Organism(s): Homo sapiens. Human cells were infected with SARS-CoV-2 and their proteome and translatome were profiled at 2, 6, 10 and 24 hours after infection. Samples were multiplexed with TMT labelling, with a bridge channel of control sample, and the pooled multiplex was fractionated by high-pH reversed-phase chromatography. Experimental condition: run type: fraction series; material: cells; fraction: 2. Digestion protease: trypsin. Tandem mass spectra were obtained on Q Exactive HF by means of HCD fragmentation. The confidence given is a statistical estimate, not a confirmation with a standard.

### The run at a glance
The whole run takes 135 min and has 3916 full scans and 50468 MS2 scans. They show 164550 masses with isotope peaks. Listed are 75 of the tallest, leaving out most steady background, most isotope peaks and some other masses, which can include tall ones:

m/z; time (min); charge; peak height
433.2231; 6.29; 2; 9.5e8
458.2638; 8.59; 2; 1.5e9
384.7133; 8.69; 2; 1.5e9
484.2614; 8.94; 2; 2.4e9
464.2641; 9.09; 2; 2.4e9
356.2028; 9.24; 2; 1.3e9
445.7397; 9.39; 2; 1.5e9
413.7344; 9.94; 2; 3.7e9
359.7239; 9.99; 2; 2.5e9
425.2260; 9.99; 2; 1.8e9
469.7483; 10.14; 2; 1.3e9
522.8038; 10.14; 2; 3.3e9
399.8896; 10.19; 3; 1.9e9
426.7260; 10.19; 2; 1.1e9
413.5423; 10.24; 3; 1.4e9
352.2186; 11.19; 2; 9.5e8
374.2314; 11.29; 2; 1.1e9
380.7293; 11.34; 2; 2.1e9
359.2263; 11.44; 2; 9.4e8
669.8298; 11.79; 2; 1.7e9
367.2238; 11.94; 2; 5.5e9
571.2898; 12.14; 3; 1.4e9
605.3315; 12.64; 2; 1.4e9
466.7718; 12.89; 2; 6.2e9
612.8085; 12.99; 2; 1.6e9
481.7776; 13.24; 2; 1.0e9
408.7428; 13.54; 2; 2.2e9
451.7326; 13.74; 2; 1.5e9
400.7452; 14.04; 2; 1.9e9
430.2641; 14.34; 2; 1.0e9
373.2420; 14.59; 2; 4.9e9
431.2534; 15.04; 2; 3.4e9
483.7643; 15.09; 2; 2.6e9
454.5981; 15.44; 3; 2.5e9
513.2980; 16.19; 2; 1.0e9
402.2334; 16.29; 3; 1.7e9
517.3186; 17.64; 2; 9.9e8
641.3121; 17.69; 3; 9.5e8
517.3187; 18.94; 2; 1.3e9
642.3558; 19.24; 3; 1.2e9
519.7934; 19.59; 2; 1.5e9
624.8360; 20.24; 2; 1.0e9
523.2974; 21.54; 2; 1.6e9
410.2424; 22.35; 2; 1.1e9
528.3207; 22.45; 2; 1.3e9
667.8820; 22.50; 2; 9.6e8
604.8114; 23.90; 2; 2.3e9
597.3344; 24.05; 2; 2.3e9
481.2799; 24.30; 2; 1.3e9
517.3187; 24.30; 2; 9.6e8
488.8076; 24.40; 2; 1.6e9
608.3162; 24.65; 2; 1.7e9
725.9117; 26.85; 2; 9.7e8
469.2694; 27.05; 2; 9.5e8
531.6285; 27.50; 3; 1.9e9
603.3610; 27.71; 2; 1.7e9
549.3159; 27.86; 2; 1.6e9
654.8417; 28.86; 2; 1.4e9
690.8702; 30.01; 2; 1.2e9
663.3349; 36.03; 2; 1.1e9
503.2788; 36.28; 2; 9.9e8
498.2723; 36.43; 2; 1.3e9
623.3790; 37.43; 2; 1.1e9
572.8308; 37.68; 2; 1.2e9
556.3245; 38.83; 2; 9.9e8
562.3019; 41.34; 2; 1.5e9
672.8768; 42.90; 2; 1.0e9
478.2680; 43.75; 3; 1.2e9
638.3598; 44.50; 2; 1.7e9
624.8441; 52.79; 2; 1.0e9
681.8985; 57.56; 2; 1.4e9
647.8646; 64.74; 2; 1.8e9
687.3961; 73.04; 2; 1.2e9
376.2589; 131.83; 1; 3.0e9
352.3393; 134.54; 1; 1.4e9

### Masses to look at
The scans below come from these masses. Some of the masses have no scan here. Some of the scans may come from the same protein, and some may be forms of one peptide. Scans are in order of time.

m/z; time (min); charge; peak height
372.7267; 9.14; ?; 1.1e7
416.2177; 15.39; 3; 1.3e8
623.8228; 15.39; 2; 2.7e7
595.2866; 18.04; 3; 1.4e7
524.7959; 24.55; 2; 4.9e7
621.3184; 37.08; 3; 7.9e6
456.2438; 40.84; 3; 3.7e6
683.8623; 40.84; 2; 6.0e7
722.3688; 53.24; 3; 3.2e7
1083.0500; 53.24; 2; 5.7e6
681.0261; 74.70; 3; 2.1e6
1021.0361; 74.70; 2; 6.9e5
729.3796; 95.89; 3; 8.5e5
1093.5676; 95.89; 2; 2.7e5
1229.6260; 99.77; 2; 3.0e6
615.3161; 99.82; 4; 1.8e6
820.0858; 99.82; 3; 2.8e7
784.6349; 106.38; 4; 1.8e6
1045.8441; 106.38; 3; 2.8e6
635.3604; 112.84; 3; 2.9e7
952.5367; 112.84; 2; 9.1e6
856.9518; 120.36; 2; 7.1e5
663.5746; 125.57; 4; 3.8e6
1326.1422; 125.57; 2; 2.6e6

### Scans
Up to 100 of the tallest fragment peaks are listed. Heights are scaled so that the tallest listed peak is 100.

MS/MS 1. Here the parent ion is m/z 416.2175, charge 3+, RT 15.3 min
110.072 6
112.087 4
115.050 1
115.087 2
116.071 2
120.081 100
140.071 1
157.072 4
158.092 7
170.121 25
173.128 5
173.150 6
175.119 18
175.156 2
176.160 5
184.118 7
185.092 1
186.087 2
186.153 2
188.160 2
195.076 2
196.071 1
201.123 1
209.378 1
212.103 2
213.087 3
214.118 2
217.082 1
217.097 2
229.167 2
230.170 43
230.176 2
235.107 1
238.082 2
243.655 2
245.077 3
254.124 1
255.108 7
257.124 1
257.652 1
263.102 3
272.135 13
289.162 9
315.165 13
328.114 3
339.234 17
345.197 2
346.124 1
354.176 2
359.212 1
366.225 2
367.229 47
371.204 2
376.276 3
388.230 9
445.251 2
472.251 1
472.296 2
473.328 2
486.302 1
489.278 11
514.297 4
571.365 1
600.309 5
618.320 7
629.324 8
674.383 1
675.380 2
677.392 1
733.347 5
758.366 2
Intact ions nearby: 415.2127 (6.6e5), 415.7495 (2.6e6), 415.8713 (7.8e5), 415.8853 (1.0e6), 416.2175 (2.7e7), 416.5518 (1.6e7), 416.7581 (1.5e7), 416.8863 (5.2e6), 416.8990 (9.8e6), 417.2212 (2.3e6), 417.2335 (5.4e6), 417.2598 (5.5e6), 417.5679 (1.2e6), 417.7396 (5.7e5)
Possible sequences:
1) [TMT6plex]-HFDETVNR (high, 99%)
From: Dolichyl-diphosphooligosaccharide--protein glycosyltransferase subunit 1 (RPN1, P04843)
Explained peaks: immonium F (120.08), b1 (367.23), whole tag (230.17), y1 (175.12), a1 (339.23), y2-NH3 (272.14), b3²⁺ (315.17), y4 (489.28), y3 (388.23), y2 (289.16), b3 (629.32), y5 (618.32), b1²⁺ (184.12), y1-NH3 (158.09), immonium H (110.07), y5-H2O (600.31), int TV-CO (173.13), y6 (733.35), immonium R-NH3 (112.09), b2 (514.30), int DE (245.08), int FD (263.10), int DET-H2O (328.11), y3-NH3 (371.20), int VN (214.12), b4 (758.37), int DE-CO (217.08), int TV (201.12), int DET (346.12), a2 (486.30), int FD-CO (235.11), y4-NH3 (472.25), b2²⁺ (257.65)

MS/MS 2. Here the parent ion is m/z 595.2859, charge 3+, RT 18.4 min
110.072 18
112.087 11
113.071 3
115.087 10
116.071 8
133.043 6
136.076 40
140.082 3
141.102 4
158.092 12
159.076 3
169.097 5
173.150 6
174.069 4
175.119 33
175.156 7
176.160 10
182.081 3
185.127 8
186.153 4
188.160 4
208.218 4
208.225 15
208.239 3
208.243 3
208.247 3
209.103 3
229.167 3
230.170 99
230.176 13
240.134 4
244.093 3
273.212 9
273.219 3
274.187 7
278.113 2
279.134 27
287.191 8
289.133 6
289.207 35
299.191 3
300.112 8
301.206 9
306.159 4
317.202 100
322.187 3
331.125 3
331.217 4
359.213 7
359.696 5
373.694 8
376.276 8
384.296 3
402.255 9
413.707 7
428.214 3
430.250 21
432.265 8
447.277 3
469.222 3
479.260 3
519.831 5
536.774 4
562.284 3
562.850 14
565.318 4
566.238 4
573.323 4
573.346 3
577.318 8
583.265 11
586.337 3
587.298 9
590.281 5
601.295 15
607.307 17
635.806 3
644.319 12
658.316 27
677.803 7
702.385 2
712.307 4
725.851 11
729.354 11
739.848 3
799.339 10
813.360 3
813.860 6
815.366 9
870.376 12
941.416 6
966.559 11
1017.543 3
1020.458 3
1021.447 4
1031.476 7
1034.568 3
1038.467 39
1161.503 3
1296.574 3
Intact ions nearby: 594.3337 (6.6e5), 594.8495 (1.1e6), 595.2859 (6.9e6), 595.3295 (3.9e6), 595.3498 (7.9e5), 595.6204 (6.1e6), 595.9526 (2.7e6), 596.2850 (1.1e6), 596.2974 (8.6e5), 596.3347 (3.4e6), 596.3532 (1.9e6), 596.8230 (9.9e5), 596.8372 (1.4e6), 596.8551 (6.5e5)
Possible sequences:
1) [TMT6plex]-AEC[Carbamidomethyl]RPAASENYMR (high, 99%)
From: General transcription factor IIF subunit 2 (GTF2F2, P13984)
Explained peaks: whole tag (230.17), immonium Y (136.08), y9 (1038.47), y1 (175.12), b10²⁺ (658.32), b2 (430.25), b9²⁺ (601.30), y1-NH3 (158.09), y7 (870.38), y4 (583.27), b4-NH3 (729.35), immonium R-NH3 (112.09), y6 (799.34), a1 (273.21), a2 (402.26), b1 (301.21), b4²⁺ (373.69), y11²⁺ (677.80), b5-NH3²⁺ (413.71), y2-NH3 (289.13), y8 (941.42), immonium C(cam) (133.04), b3 (590.28), b8²⁺ (536.77), y9-NH3 (1021.45), y5 (712.31), int PAA (240.13), y2 (306.16), y4-NH3 (566.24), b11²⁺ (739.85), a3 (562.28), int SEN (331.13), y9-H2O (1020.46), y3 (469.22)

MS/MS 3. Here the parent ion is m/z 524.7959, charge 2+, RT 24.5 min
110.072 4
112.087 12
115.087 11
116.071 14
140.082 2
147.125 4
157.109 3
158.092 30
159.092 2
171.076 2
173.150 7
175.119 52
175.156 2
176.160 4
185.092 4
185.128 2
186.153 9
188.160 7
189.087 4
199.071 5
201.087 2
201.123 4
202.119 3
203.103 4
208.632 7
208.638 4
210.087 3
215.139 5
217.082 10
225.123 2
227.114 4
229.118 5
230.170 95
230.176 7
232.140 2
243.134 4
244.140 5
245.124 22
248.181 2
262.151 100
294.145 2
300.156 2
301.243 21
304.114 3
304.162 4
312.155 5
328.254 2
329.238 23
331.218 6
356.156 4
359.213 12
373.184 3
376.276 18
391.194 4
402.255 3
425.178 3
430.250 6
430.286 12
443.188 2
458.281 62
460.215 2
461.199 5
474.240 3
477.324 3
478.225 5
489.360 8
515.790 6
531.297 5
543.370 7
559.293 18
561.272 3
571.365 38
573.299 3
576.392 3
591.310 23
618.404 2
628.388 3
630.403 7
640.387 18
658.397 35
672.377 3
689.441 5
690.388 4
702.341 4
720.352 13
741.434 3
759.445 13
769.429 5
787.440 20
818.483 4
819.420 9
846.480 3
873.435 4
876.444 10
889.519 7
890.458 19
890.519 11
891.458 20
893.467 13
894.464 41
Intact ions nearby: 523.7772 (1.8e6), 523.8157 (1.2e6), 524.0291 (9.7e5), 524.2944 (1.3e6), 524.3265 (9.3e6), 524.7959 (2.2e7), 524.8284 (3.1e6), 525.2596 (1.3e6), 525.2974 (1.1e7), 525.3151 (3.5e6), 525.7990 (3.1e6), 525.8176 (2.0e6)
Possible sequences:
1) [TMT6plex]-VELSESR (high, 99%)
From: DNA replication licensing factor MCM3 (MCM3, P25205)
Explained peaks: y2 (262.15), whole tag (230.17), b2 (458.28), y1 (175.12), b3 (571.37), b4 (658.40), y1-NH3 (158.09), b1 (329.24), y5 (591.31), y2-NH3 (245.12), a1 (301.24), b5 (787.44), b4-H2O (640.39), a5 (759.45), y6 (720.35), immonium R-NH3 (112.09), a2 (430.29), int SE (217.08), a3 (543.37), a4 (630.40), precursor-H2O²⁺ (515.79), y4-NH3 (461.20), b5-H2O (769.43), int EL-CO (215.14), int SE-H2O (199.07), y4 (478.23), y2-H2O (244.14), int LS (201.12), int EL (243.13), y3 (391.19), y6-H2O (702.34), int SE-CO (189.09), int SES (304.11), y3-H2O (373.18), y5-H2O (573.30), y1-H2O (157.11), y4-H2O (460.22), int EL-H2O (225.12)

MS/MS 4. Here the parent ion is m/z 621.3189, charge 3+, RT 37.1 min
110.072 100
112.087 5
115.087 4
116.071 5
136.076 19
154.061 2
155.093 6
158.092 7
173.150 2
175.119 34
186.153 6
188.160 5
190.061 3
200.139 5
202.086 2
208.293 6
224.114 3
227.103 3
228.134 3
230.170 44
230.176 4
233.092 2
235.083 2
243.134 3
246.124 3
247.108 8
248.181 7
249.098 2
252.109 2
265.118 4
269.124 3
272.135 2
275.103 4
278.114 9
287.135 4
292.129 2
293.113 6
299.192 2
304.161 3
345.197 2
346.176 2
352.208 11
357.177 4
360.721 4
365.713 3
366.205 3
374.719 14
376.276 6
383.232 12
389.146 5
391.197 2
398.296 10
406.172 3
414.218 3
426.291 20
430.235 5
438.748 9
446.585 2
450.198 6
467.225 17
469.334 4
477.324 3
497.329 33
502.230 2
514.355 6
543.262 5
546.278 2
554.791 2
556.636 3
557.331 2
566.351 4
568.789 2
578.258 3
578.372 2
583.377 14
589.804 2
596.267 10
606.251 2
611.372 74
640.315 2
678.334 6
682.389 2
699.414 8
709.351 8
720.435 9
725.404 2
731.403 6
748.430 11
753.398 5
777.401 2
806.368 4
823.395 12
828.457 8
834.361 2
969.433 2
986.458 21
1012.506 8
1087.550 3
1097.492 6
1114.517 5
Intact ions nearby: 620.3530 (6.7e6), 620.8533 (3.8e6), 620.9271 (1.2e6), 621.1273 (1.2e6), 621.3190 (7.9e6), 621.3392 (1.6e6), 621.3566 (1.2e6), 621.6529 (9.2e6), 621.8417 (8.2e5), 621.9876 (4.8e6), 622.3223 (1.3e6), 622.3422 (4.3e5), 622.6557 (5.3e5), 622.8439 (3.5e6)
Possible sequences:
1) [TMT6plex]-PVANHQYNIEYER (high, 99%)
From: General transcription factor IIF subunit 2 (GTF2F2, P13984)
Explained peaks: immonium H (110.07), b4 (611.37), whole tag (230.17), y1 (175.12), b3 (497.33), y7 (986.46), b2 (426.29), immonium Y (136.08), y3 (467.23), b5²⁺ (374.72), a4 (583.38), y6 (823.40), b5 (748.43), y4 (596.27), a2 (398.30), a5 (720.44), int YN (278.11), b6²⁺ (438.75), y5 (709.35), y1-NH3 (158.09), b5-NH3 (731.40), y8-NH3 (1097.49), int EY (293.11), y3-NH3 (450.20), int NI-CO (200.14), b6-NH3²⁺ (430.24), immonium R-NH3 (112.09), y8 (1114.52), a3 (469.33), int EY-H2O (275.10), int EY-CO (265.12), y6-NH3 (806.37), y2-NH3 (287.14), int NIE (357.18), int NI (228.13), int IE (243.13), y4-H2O (578.26), b5-NH3²⁺ (366.21), y2 (304.16), int QYN (406.17), b5-H2O²⁺ (365.71), int NH-CO (224.11), int QY (292.13), int YNI (391.20), b8-NH3²⁺ (568.79), y5-H2O²⁺ (346.18), int NH (252.11), y7-NH3 (969.43)

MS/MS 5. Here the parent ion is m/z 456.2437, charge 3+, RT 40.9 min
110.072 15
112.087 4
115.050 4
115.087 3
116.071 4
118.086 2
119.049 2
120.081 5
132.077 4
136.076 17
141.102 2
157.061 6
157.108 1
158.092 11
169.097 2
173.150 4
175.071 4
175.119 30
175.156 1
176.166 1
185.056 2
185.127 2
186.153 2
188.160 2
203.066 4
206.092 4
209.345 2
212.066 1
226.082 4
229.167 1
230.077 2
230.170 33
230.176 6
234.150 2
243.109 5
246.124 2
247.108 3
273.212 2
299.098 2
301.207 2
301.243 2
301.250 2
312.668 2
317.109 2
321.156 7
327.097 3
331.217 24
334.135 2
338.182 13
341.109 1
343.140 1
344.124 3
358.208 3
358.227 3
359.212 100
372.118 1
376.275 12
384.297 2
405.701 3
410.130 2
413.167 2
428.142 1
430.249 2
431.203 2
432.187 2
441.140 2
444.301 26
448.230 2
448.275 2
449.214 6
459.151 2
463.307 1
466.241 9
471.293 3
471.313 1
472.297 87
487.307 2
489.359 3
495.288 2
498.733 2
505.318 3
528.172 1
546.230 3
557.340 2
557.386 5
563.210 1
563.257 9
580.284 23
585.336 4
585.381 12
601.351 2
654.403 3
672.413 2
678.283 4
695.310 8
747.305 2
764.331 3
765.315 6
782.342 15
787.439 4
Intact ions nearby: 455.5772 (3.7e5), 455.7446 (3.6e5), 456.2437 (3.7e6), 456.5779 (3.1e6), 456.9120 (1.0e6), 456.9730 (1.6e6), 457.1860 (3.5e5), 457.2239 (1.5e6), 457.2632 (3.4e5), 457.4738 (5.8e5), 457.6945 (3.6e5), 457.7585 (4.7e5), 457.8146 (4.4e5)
Possible sequences:
1) [TMT6plex]-ELISDNQYR (high, 99%)
From: DNA replication licensing factor MCM3 (MCM3, P25205)
Explained peaks: b1 (359.21), b2 (472.30), whole tag (230.17), y1 (175.12), a2 (444.30), a1 (331.22), y4 (580.28), immonium Y (136.08), y6 (782.34), y2 (338.18), b3 (585.38), y1-NH3 (158.09), y4-NH3 (563.26), y3 (466.24), y5 (695.31), y2-NH3 (321.16), y3-NH3 (449.21), y6-NH3 (765.32), a3 (557.39), int NQ (243.11), int SD (203.07), b5 (787.44), y5-NH3 (678.28), immonium R-NH3 (112.09), int SD-CO (175.07), b4-H2O (654.40), y6-H2O (764.33), int SDN-H2O (299.10), int DN (230.08), int SDN (317.11), b4 (672.41), int SD-H2O (185.06), y3-H2O (448.23), y1-H2O (157.11)

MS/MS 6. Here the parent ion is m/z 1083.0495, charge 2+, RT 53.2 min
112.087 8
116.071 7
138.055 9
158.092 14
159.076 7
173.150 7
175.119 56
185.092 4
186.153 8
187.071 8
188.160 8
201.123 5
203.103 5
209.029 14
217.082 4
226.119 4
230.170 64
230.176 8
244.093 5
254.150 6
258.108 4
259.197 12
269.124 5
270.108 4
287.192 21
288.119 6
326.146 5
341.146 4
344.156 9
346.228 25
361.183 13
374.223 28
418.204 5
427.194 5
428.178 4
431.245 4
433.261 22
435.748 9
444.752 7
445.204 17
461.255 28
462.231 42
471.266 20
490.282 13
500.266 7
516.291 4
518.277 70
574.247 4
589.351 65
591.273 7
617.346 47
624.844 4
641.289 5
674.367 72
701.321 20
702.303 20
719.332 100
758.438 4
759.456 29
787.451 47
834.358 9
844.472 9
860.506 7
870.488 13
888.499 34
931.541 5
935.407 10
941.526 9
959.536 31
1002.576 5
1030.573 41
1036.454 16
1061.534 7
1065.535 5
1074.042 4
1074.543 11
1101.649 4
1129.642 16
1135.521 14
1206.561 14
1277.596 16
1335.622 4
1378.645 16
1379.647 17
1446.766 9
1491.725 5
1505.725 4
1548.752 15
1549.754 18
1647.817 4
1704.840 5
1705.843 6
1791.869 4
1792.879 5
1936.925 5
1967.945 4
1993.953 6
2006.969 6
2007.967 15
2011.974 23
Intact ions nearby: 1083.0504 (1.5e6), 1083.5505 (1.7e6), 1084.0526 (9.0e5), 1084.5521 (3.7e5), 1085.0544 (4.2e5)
Possible sequences:
1) [TMT6plex]-GSSGVGLTAAVTTDQETGER (high, 99%)
From: DNA replication licensing factor MCM3 (MCM3, P25205)
Explained peaks: y6 (719.33), b6 (674.37), b4 (518.28), a5 (589.35), whole tag (230.17), y1 (175.12), b7 (787.45), b5 (617.35), y4 (462.23), b10 (1030.57), b8 (888.50), b9 (959.54), a7 (759.46), b2 (374.22), b3 (461.26), a2 (346.23), a3 (433.26), b1 (287.19), y6-NH3 (702.30), y6-H2O (701.32), y15 iso1 (1549.75), y13 iso1 (1379.65), y4-NH3 (445.20), b11 (1129.64), y13 (1378.65), y12 (1277.60), y9 (1036.45), y15 (1548.75), y10 (1135.52), y11 (1206.56), y1-NH3 (158.09), a4 (490.28), b8-H2O (870.49), y3 (361.18), a1 (259.20), precursor-NH3²⁺ (1074.54), y8 (935.41), y7 (834.36), y3-NH3 (344.16), b9-H2O (941.53), b14 (1446.77), immonium R-NH3 (112.09), int GE (187.07), y5 (591.27), a8 (860.51), b4-H2O (500.27), int TG (159.08), y17 iso1 (1705.84), int ETG (288.12), a9 (931.54), y18 iso1 (1792.88), int DQ (244.09), a10 (1002.58), int VT (201.12), y14 (1491.73), y17 (1704.84), int TT (203.10), int TD (217.08), int QE (258.11), int ETG-H2O (270.11), y18 (1791.87), a11 (1101.65), int TT-H2O (185.09), precursor-H2O²⁺ (1074.04), y16 (1647.82), y5-NH3 (574.25)

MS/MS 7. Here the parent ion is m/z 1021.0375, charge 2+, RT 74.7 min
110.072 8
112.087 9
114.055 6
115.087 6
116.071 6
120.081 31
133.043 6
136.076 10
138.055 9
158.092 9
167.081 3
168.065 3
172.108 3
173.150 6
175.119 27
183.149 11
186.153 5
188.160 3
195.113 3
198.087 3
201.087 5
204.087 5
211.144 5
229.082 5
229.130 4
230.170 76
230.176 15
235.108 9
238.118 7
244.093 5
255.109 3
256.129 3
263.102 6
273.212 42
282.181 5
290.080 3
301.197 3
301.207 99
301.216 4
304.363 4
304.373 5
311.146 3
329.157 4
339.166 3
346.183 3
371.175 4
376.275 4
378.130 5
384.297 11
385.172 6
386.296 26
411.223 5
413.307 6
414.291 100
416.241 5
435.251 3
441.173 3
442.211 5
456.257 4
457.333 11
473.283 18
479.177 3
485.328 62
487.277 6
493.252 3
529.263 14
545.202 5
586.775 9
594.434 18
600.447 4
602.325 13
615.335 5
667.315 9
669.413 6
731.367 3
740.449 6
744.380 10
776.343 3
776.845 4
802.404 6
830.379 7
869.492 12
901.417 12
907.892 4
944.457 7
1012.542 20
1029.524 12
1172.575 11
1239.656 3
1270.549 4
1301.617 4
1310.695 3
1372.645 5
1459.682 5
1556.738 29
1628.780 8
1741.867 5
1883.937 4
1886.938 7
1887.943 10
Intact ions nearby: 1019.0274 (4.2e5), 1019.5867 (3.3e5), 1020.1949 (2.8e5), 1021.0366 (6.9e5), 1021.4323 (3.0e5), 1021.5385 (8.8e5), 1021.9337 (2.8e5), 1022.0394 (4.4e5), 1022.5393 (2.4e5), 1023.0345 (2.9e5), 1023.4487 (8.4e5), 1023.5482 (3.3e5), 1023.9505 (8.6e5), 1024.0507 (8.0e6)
Possible sequences:
1) [TMT6plex]-ALAPSAEC[Carbamidomethyl]PIAEENLAR (high, 99%)
From: Germinal-center associated nuclear protein (MCM3AP, O60318)
Explained peaks: b2 (414.29), b1 (301.21), whole tag (230.17), b3 (485.33), a1 (273.21), y14 (1556.74), y1 (175.12), a2 (386.30), y9 (1012.54), y4 (473.28), y5 (602.33), b8 (1029.52), b7 (869.49), y10 (1172.58), a3 (457.33), int PI-CO (183.15), immonium R-NH3 (112.09), y1-NH3 (158.09), int APS-H2O (238.12), b5 (669.41), int PSAE (385.17), immonium C(cam) (133.04), b6 (740.45), y7 (802.40), int LAP (282.18), int AE (201.09), y12 (1372.65), int PSAEC[Carbamidomethyl] (545.20), int EN (244.09), int C[Carbamidomethyl]PIA (442.21), int PI (211.14), int PIAE (411.22), y13 (1459.68), y2-NH3 (229.13), int C[Carbamidomethyl]PI (371.18), y11 (1301.62), y4-NH3 (456.26), int APS (256.13), b10 (1239.66), y6 (731.37), b11 (1310.70), int EC[Carbamidomethyl] (290.08)

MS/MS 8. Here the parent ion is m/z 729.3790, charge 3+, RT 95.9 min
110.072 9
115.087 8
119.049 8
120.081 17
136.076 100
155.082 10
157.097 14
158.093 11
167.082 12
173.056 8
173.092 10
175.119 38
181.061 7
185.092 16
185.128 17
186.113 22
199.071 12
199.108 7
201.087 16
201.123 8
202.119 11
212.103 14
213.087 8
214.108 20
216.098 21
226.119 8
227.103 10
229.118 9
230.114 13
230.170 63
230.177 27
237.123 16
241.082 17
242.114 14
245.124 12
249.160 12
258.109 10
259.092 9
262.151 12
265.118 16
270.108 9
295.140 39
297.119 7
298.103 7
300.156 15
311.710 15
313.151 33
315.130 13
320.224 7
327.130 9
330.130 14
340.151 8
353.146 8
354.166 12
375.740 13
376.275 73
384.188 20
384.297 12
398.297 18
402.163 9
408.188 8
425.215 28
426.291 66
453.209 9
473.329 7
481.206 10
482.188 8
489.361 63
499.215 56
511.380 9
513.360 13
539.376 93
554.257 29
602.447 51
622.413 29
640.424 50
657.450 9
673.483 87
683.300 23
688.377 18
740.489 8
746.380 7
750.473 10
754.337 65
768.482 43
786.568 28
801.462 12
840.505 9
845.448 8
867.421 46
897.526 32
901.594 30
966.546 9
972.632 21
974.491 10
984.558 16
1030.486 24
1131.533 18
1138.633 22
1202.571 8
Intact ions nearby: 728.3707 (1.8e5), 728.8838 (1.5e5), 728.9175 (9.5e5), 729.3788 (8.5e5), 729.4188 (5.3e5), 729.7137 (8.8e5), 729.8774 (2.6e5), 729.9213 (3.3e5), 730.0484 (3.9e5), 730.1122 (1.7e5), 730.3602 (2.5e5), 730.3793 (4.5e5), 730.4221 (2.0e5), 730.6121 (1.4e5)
Possible sequences:
1) [TMT6plex]-PVLTQESATYIAEEYSR (high, 99%)
From: DNA replication licensing factor MCM3 (MCM3, P25205)
Explained peaks: immonium Y (136.08), b3 (539.38), b2 (426.29), y6 (754.34), whole tag (230.17), b4 (640.42), y7 (867.42), b5 (768.48), y1 (175.12), b6 (897.53), y4 (554.26), b4-H2O (622.41), y3 (425.22), y8 (1030.49), y5 (683.30), b9-H2O (1138.63), y9 (1131.53), a2 (398.30), b7 (984.56), int AEE (330.13), y2-NH3 (245.12), y2 (262.15), y1-NH3 (158.09), b5-H2O (750.47), b7-H2O (966.55), a3 (511.38), y3-NH3 (408.19), y10 (1202.57), a5 (740.49)

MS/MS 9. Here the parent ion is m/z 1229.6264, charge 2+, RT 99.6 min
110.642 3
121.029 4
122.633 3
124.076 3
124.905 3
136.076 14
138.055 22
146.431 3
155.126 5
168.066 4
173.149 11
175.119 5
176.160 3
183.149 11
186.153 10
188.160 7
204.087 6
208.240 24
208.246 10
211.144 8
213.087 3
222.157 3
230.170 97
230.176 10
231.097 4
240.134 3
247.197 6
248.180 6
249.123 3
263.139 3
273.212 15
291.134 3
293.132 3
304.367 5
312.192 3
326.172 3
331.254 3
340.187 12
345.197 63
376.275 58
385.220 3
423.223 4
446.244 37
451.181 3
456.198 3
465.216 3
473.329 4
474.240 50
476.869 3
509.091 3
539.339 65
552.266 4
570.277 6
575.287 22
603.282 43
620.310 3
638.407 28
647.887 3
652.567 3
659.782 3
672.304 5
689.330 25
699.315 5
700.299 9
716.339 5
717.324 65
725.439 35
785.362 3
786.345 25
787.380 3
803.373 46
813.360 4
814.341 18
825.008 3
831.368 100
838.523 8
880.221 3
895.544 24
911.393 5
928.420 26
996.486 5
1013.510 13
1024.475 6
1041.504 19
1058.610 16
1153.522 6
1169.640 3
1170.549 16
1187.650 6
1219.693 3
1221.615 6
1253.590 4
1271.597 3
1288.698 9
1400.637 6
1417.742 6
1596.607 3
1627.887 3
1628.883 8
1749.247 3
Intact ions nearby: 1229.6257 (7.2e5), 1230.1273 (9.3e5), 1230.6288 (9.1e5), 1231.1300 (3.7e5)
Possible sequences:
1) [TMT6plex]-DEENNPLETEYGLSVYK[TMT6plex] (high, 99%)
From: DNA replication licensing factor MCM3 (MCM3, P25205)
Explained peaks: b5 (831.37), whole tag (230.17), y2 (539.34), b4 (717.32), b1 (345.20), y1 (376.28), b2 (474.24), a5 (803.37), b3 (603.28), a2 (446.24), y4 (725.44), y3 (638.41), b6 (928.42), a4 (689.33), y6 (895.54), a3 (575.29), b7 (1041.50), b5-NH3 (814.34), y7 (1058.61), b8 (1170.55), immonium Y (136.08), a7 (1013.51), int PLE (340.19), int PL-CO (183.15), b4-NH3 (700.30), y9 (1288.70), int PL (211.14), y5 (838.52), y8 (1187.65), b10 (1400.64), y10 (1417.74), b8-NH3 (1153.52), int PLETE (570.28), b7-NH3 (1024.48), b6-NH3 (911.39), b4-H2O (699.32), b9-H2O (1253.59), int ET (231.10), b5-H2O (813.36), y12 (1627.89), int ET-H2O (213.09), y8-H2O (1169.64), int TEYG (451.18), b9 (1271.60), int VY (263.14)

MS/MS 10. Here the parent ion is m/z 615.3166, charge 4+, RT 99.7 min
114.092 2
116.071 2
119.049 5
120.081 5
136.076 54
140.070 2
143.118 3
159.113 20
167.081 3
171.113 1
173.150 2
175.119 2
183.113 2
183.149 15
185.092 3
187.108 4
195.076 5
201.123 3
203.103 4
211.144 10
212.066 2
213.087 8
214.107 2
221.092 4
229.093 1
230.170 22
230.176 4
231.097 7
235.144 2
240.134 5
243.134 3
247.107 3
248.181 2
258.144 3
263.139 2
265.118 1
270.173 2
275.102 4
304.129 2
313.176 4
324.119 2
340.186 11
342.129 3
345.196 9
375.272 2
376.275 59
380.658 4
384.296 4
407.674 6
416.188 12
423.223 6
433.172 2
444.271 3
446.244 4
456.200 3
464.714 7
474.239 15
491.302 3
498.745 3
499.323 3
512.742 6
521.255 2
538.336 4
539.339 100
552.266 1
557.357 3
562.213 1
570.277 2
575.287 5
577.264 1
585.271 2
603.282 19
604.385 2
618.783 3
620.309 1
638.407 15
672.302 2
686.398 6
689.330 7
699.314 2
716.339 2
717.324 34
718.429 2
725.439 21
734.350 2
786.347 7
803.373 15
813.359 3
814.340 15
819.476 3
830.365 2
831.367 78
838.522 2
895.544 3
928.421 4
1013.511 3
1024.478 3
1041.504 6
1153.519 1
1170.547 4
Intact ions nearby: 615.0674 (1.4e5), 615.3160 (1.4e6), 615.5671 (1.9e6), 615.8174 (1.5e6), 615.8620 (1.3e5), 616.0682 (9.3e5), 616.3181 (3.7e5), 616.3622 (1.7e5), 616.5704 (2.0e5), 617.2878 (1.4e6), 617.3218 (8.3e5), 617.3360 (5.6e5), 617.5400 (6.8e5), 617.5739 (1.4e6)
Same neutral mass as scan 9, in a different charge state and at about the same time. The peaks in common include scan 9's b7, b8, y1, y2, y3, y4, y5 and y6.
Possible sequences:
1) [TMT6plex]-DEENNPLETEYGLSVYK[TMT6plex] (high, 99%)
From: DNA replication licensing factor MCM3 (MCM3, P25205)
Explained peaks: y2 (539.34), b5 (831.37), y1 (376.28), immonium Y (136.08), b4 (717.32), whole tag (230.17), y4 (725.44), int SV-CO (159.11), b3 (603.28), b5-NH3 (814.34), int PL-CO (183.15), b2 (474.24), y3 (638.41), a5 (803.37), int PLE (340.19), int PL (211.14), b1 (345.20), int ET-H2O (213.09), a4 (689.33), int ET (231.10), b7 (1041.50), int GLS-H2O (240.13), a3 (575.29), int YG (221.09), int ET-CO (203.10), b6 (928.42), a2 (446.24), b8 (1170.55), int SV (187.11), int GL-CO (143.12), y6 (895.54), b5-H2O (813.36), b7-NH3 (1024.48), a7 (1013.51), int LS (201.12), int LE (243.13), int GLS (258.14), int PLETE (570.28), b4-H2O (699.31), int VY-CO (235.14), y5 (838.52), int LS-H2O (183.11), b3-H2O (585.27), y2²⁺ (270.17), int VY (263.14), int GL (171.11), int NN (229.09), b8-NH3 (1153.52)

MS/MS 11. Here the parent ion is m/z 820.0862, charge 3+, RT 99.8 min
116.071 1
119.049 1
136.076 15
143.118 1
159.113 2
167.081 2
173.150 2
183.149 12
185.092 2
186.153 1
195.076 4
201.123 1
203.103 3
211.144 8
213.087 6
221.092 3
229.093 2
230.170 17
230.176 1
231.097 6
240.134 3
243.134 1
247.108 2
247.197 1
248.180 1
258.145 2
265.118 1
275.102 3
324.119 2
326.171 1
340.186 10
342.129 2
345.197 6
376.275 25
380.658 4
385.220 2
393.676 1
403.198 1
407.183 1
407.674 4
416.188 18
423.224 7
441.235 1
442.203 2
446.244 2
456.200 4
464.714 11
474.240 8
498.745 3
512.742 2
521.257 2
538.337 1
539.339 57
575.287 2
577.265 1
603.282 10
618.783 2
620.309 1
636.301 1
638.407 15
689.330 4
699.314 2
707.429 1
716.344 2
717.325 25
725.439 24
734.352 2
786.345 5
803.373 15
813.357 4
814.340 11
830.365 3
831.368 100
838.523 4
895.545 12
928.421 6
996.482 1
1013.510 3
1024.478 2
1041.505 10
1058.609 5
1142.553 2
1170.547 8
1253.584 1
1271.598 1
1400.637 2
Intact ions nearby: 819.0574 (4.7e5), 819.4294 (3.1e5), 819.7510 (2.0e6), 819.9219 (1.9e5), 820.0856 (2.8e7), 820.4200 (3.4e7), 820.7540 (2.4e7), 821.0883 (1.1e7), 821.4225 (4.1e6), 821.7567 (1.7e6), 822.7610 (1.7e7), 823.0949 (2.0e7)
The same neutral mass as scan 10, at another charge and at about the same time. Recurring here: scan 10's b7, b8, y1, y2, y3, y4, y5 and y6.
Possible sequences:
1) [TMT6plex]-DEENNPLETEYGLSVYK[TMT6plex] (high, 99%)
From: DNA replication licensing factor MCM3 (MCM3, P25205)
Explained peaks: b5 (831.37), y2 (539.34), y1 (376.28), b4 (717.33), y4 (725.44), whole tag (230.17), a5 (803.37), immonium Y (136.08), y3 (638.41), y6 (895.55), int PL-CO (183.15), b5-NH3 (814.34), b3 (603.28), int PLE (340.19), b7 (1041.51), int PL (211.14), b2 (474.24), b8 (1170.55), b1 (345.20), b6 (928.42), int ET (231.10), int ET-H2O (213.09), y7 (1058.61), y5 (838.52), a4 (689.33), b5-H2O (813.36), a7 (1013.51), int YG (221.09), int ET-CO (203.10), int GLS-H2O (240.13), a3 (575.29), b7-NH3 (1024.48), a2 (446.24), b4-H2O (699.31), b10 (1400.64), int GLS (258.15), int NN (229.09), a8 (1142.55), y4-H2O (707.43), b9 (1271.60), int PLET (441.24), b9-H2O (1253.58), int LS (201.12), int LE (243.13)

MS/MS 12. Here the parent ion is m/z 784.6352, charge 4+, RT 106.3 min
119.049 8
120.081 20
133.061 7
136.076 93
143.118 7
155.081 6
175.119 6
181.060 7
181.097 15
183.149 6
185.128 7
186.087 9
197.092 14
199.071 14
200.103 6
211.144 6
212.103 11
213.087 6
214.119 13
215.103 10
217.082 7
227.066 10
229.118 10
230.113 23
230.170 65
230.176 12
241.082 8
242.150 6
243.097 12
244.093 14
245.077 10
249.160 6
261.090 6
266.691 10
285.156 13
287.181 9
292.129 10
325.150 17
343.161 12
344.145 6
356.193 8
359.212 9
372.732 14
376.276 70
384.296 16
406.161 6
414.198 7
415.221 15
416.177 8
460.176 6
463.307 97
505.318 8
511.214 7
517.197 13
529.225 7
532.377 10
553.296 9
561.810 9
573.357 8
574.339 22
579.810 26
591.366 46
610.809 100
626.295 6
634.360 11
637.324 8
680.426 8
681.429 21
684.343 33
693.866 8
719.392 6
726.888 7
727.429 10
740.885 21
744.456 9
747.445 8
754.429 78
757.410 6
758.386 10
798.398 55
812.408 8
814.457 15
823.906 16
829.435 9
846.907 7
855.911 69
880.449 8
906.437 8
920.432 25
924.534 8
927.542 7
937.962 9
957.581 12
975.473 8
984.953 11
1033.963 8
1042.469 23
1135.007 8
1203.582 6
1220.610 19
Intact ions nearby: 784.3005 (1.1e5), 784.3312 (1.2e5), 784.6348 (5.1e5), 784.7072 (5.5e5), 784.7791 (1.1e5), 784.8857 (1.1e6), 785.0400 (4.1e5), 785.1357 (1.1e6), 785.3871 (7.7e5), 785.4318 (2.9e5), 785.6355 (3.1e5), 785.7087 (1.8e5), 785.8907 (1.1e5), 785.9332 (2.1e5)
Possible sequences:
1) [TMT6plex]-EAQRDYLDFLDDEEDQGIYQSK[TMT6plex] (high, 99%)
From: DNA replication licensing factor MCM3 (MCM3, P25205)
Explained peaks: b8²⁺ (610.81), y2 (463.31), immonium Y (136.08), y4 (754.43), y1 (376.28), b12²⁺ (855.91), whole tag (230.17), b11²⁺ (798.40), y3 (591.37), b9²⁺ (684.34), b13²⁺ (920.43), b15²⁺ (1042.47), y3-NH3 (574.34), b10²⁺ (740.89), immonium F (120.08), b8 (1220.61), b5²⁺ (415.22), int DQ (244.09), b14²⁺ (984.95), int DE (245.08), int DE-H2O (227.07), int YQ (292.13), int LD (229.12), y3-H2O²⁺ (287.18), b5 (829.44), int QG (186.09), b7²⁺ (553.30), b1 (359.21), b5-NH3 (812.41), y6 (924.53), y3-H2O (573.36), b15-NH3²⁺ (1033.96), b6-NH3 (975.47), b17²⁺ (1135.01), int DQGI (414.20), int DE-CO (217.08), b12-H2O²⁺ (846.91), b8-NH3 (1203.58), int AQ (200.10), int LDD (344.15)

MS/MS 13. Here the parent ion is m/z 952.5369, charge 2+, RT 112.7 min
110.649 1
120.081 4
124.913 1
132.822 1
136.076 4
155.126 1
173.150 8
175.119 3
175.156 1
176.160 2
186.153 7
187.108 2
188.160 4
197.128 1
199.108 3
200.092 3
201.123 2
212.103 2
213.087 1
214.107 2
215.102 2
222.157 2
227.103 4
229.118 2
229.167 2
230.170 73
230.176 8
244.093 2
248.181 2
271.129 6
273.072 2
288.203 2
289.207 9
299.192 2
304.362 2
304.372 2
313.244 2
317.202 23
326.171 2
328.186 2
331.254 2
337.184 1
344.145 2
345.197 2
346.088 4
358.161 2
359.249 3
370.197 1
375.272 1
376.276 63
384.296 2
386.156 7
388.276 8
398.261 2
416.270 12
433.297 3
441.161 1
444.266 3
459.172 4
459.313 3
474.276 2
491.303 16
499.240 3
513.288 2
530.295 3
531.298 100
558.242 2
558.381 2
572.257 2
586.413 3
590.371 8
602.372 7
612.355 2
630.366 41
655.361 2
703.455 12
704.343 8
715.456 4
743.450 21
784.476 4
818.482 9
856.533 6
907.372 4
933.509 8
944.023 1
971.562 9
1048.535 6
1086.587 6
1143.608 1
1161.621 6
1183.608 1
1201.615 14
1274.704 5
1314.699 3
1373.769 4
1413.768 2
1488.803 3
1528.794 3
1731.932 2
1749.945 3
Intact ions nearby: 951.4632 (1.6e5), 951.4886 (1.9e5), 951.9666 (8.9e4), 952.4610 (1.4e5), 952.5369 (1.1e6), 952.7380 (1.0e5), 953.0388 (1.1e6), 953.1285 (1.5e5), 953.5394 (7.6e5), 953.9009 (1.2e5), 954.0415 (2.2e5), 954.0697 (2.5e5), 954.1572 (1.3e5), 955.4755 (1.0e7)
Possible sequences:
1) [TMT6plex]-SVDVILDDDLVDK[TMT6plex] (high, 99%)
From: DNA replication licensing factor MCM3 (MCM3, P25205)
Explained peaks: b3 (531.30), whole tag (230.17), y1 (376.28), b4 (630.37), b1 (317.20), b5 (743.45), y2 (491.30), b9 (1201.62), y4 (703.46), b2 (416.27), b7 (971.56), y5 (818.48), a1 (289.21), a2 (388.28), y3 (590.37), y6 (933.51), a4 (602.37), b6 (856.53), b8 (1086.59), y8 (1161.62), y7 (1048.54), y9 (1274.70), a5 (715.46), int LDDD (459.17), int DDD (346.09), y10 (1373.77), b10 (1314.70), b12 (1528.79), y1-NH3 (359.25), y11 (1488.80), int LD-CO (201.12), b2-H2O (398.26), int LDD (344.15), int LD (229.12), int DVI (328.19), b11 (1413.77), y2-NH3 (474.28), int VD-CO (187.11), int VD (215.10), b4-H2O (612.36), b3-H2O (513.29), y8-H2O (1143.61), b9-H2O (1183.61), precursor-NH3²⁺ (944.02)

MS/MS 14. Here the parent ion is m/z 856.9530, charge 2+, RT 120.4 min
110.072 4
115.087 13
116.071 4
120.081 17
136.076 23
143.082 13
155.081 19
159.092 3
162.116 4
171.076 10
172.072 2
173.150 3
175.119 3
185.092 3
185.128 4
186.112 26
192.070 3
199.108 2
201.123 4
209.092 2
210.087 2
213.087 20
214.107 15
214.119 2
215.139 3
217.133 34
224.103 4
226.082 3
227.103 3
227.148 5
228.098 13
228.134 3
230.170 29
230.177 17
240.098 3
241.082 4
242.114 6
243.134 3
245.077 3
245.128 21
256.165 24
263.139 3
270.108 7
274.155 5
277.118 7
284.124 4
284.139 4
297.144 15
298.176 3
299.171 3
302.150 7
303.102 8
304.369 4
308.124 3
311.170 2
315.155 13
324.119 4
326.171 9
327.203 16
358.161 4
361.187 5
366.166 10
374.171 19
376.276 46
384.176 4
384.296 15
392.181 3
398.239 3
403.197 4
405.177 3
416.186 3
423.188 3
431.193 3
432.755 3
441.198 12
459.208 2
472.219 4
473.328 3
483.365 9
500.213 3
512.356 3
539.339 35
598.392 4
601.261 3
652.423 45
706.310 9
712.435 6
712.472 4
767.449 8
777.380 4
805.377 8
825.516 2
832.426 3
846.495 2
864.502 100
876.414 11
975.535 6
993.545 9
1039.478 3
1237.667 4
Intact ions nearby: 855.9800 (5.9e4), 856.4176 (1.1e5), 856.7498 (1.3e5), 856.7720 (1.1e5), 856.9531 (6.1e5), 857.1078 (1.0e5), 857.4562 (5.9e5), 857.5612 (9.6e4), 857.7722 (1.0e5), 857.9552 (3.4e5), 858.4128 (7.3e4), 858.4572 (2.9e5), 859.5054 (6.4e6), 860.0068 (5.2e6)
Possible sequences: none found

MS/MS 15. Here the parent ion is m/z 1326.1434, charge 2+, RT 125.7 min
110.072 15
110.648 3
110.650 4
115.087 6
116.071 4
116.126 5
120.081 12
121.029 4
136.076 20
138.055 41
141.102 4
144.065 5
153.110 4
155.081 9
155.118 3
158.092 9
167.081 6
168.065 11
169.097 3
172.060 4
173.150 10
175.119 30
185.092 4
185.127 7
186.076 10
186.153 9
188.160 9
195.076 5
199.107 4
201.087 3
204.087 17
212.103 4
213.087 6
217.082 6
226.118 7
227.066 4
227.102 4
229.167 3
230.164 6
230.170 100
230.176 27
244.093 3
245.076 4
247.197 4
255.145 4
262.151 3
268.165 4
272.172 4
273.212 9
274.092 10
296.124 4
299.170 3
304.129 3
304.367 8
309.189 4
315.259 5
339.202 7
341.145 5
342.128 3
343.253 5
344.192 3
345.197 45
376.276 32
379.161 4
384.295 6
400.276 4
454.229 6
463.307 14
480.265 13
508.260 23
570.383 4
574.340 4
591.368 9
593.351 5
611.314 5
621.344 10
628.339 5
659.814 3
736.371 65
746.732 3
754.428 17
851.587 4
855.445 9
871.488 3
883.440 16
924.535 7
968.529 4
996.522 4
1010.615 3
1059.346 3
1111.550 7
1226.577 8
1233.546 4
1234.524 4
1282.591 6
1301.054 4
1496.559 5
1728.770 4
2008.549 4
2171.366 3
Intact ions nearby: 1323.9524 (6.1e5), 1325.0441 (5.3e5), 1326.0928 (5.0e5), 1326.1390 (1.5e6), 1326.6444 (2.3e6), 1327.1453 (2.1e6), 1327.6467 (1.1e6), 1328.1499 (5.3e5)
Against scan 12, this peptide measures about 484.24 Da lighter. Recurring here: that scan's y1, y2, y3, y4 and y6. Shifted by that mass: that scan's b5 to 345.20 (b1 here), b8 to 736.37 (b4 here).
Possible sequences:
1) [TMT6plex]-DYLDFLDDEEDQGIYQSK[TMT6plex] (high, 99%)
From: DNA replication licensing factor MCM3 (MCM3, P25205)
Explained peaks: whole tag (230.17), b4 (736.37), b1 (345.20), y1 (376.28), b2 (508.26), immonium Y (136.08), y4 (754.43), b5 (883.44), y2 (463.31), a2 (480.27), immonium F (120.08), b3 (621.34), y3 (591.37), a5 (855.45), b8 (1226.58), b7 (1111.55), y6 (924.54), a3 (593.35), b6 (996.52), y3-NH3 (574.34), a6 (968.53), int YQS (379.16), int QGI (299.17)

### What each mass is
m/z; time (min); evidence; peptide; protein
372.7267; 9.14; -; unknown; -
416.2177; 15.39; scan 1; [TMT6plex]-HFDETVNR; RPN1
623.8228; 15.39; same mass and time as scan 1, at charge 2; [TMT6plex]-HFDETVNR; RPN1
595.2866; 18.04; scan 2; [TMT6plex]-AEC[Carbamidomethyl]RPAASENYMR; GTF2F2
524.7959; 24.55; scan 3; [TMT6plex]-VELSESR; MCM3
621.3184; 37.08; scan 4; [TMT6plex]-PVANHQYNIEYER; GTF2F2
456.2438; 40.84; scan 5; [TMT6plex]-ELISDNQYR; MCM3
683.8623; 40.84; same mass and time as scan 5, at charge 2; [TMT6plex]-ELISDNQYR; MCM3
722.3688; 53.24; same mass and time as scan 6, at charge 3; [TMT6plex]-GSSGVGLTAAVTTDQETGER; MCM3
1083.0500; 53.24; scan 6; [TMT6plex]-GSSGVGLTAAVTTDQETGER; MCM3
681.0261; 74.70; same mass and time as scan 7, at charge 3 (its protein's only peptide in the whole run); [TMT6plex]-ALAPSAEC[Carbamidomethyl]PIAEENLAR; MCM3AP (rests on one peptide)
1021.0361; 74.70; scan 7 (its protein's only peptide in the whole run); [TMT6plex]-ALAPSAEC[Carbamidomethyl]PIAEENLAR; MCM3AP (rests on one peptide)
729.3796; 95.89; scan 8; [TMT6plex]-PVLTQESATYIAEEYSR; MCM3
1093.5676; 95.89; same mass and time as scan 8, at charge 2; [TMT6plex]-PVLTQESATYIAEEYSR; MCM3
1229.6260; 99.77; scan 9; [TMT6plex]-DEENNPLETEYGLSVYK[TMT6plex]; MCM3
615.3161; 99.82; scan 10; [TMT6plex]-DEENNPLETEYGLSVYK[TMT6plex]; MCM3
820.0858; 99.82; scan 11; [TMT6plex]-DEENNPLETEYGLSVYK[TMT6plex]; MCM3
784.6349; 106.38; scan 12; [TMT6plex]-EAQRDYLDFLDDEEDQGIYQSK[TMT6plex]; MCM3
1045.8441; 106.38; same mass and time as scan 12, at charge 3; [TMT6plex]-EAQRDYLDFLDDEEDQGIYQSK[TMT6plex]; MCM3
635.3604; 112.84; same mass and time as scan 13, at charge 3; [TMT6plex]-SVDVILDDDLVDK[TMT6plex]; MCM3
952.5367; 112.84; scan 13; [TMT6plex]-SVDVILDDDLVDK[TMT6plex]; MCM3
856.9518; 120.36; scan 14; unknown; -
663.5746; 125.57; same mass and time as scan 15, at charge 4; [TMT6plex]-DYLDFLDDEEDQGIYQSK[TMT6plex]; MCM3
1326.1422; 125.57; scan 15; [TMT6plex]-DYLDFLDDEEDQGIYQSK[TMT6plex]; MCM3

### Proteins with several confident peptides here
- Scans 2 and 4: 2 peptides of General transcription factor IIF subunit 2 (GTF2F2, P13984). These scans cover residues 114-126 and 155-167 of its 249 residues.
- Scans 3, 5, 6, 8, 9, 10, 11, 12, 13 and 15: 8 peptides of DNA replication licensing factor MCM3 (MCM3, P25205). These scans cover residues 14-35, 38-46, 178-194, 216-228, 372-391, 580-596 and 737-743 of its 808 residues.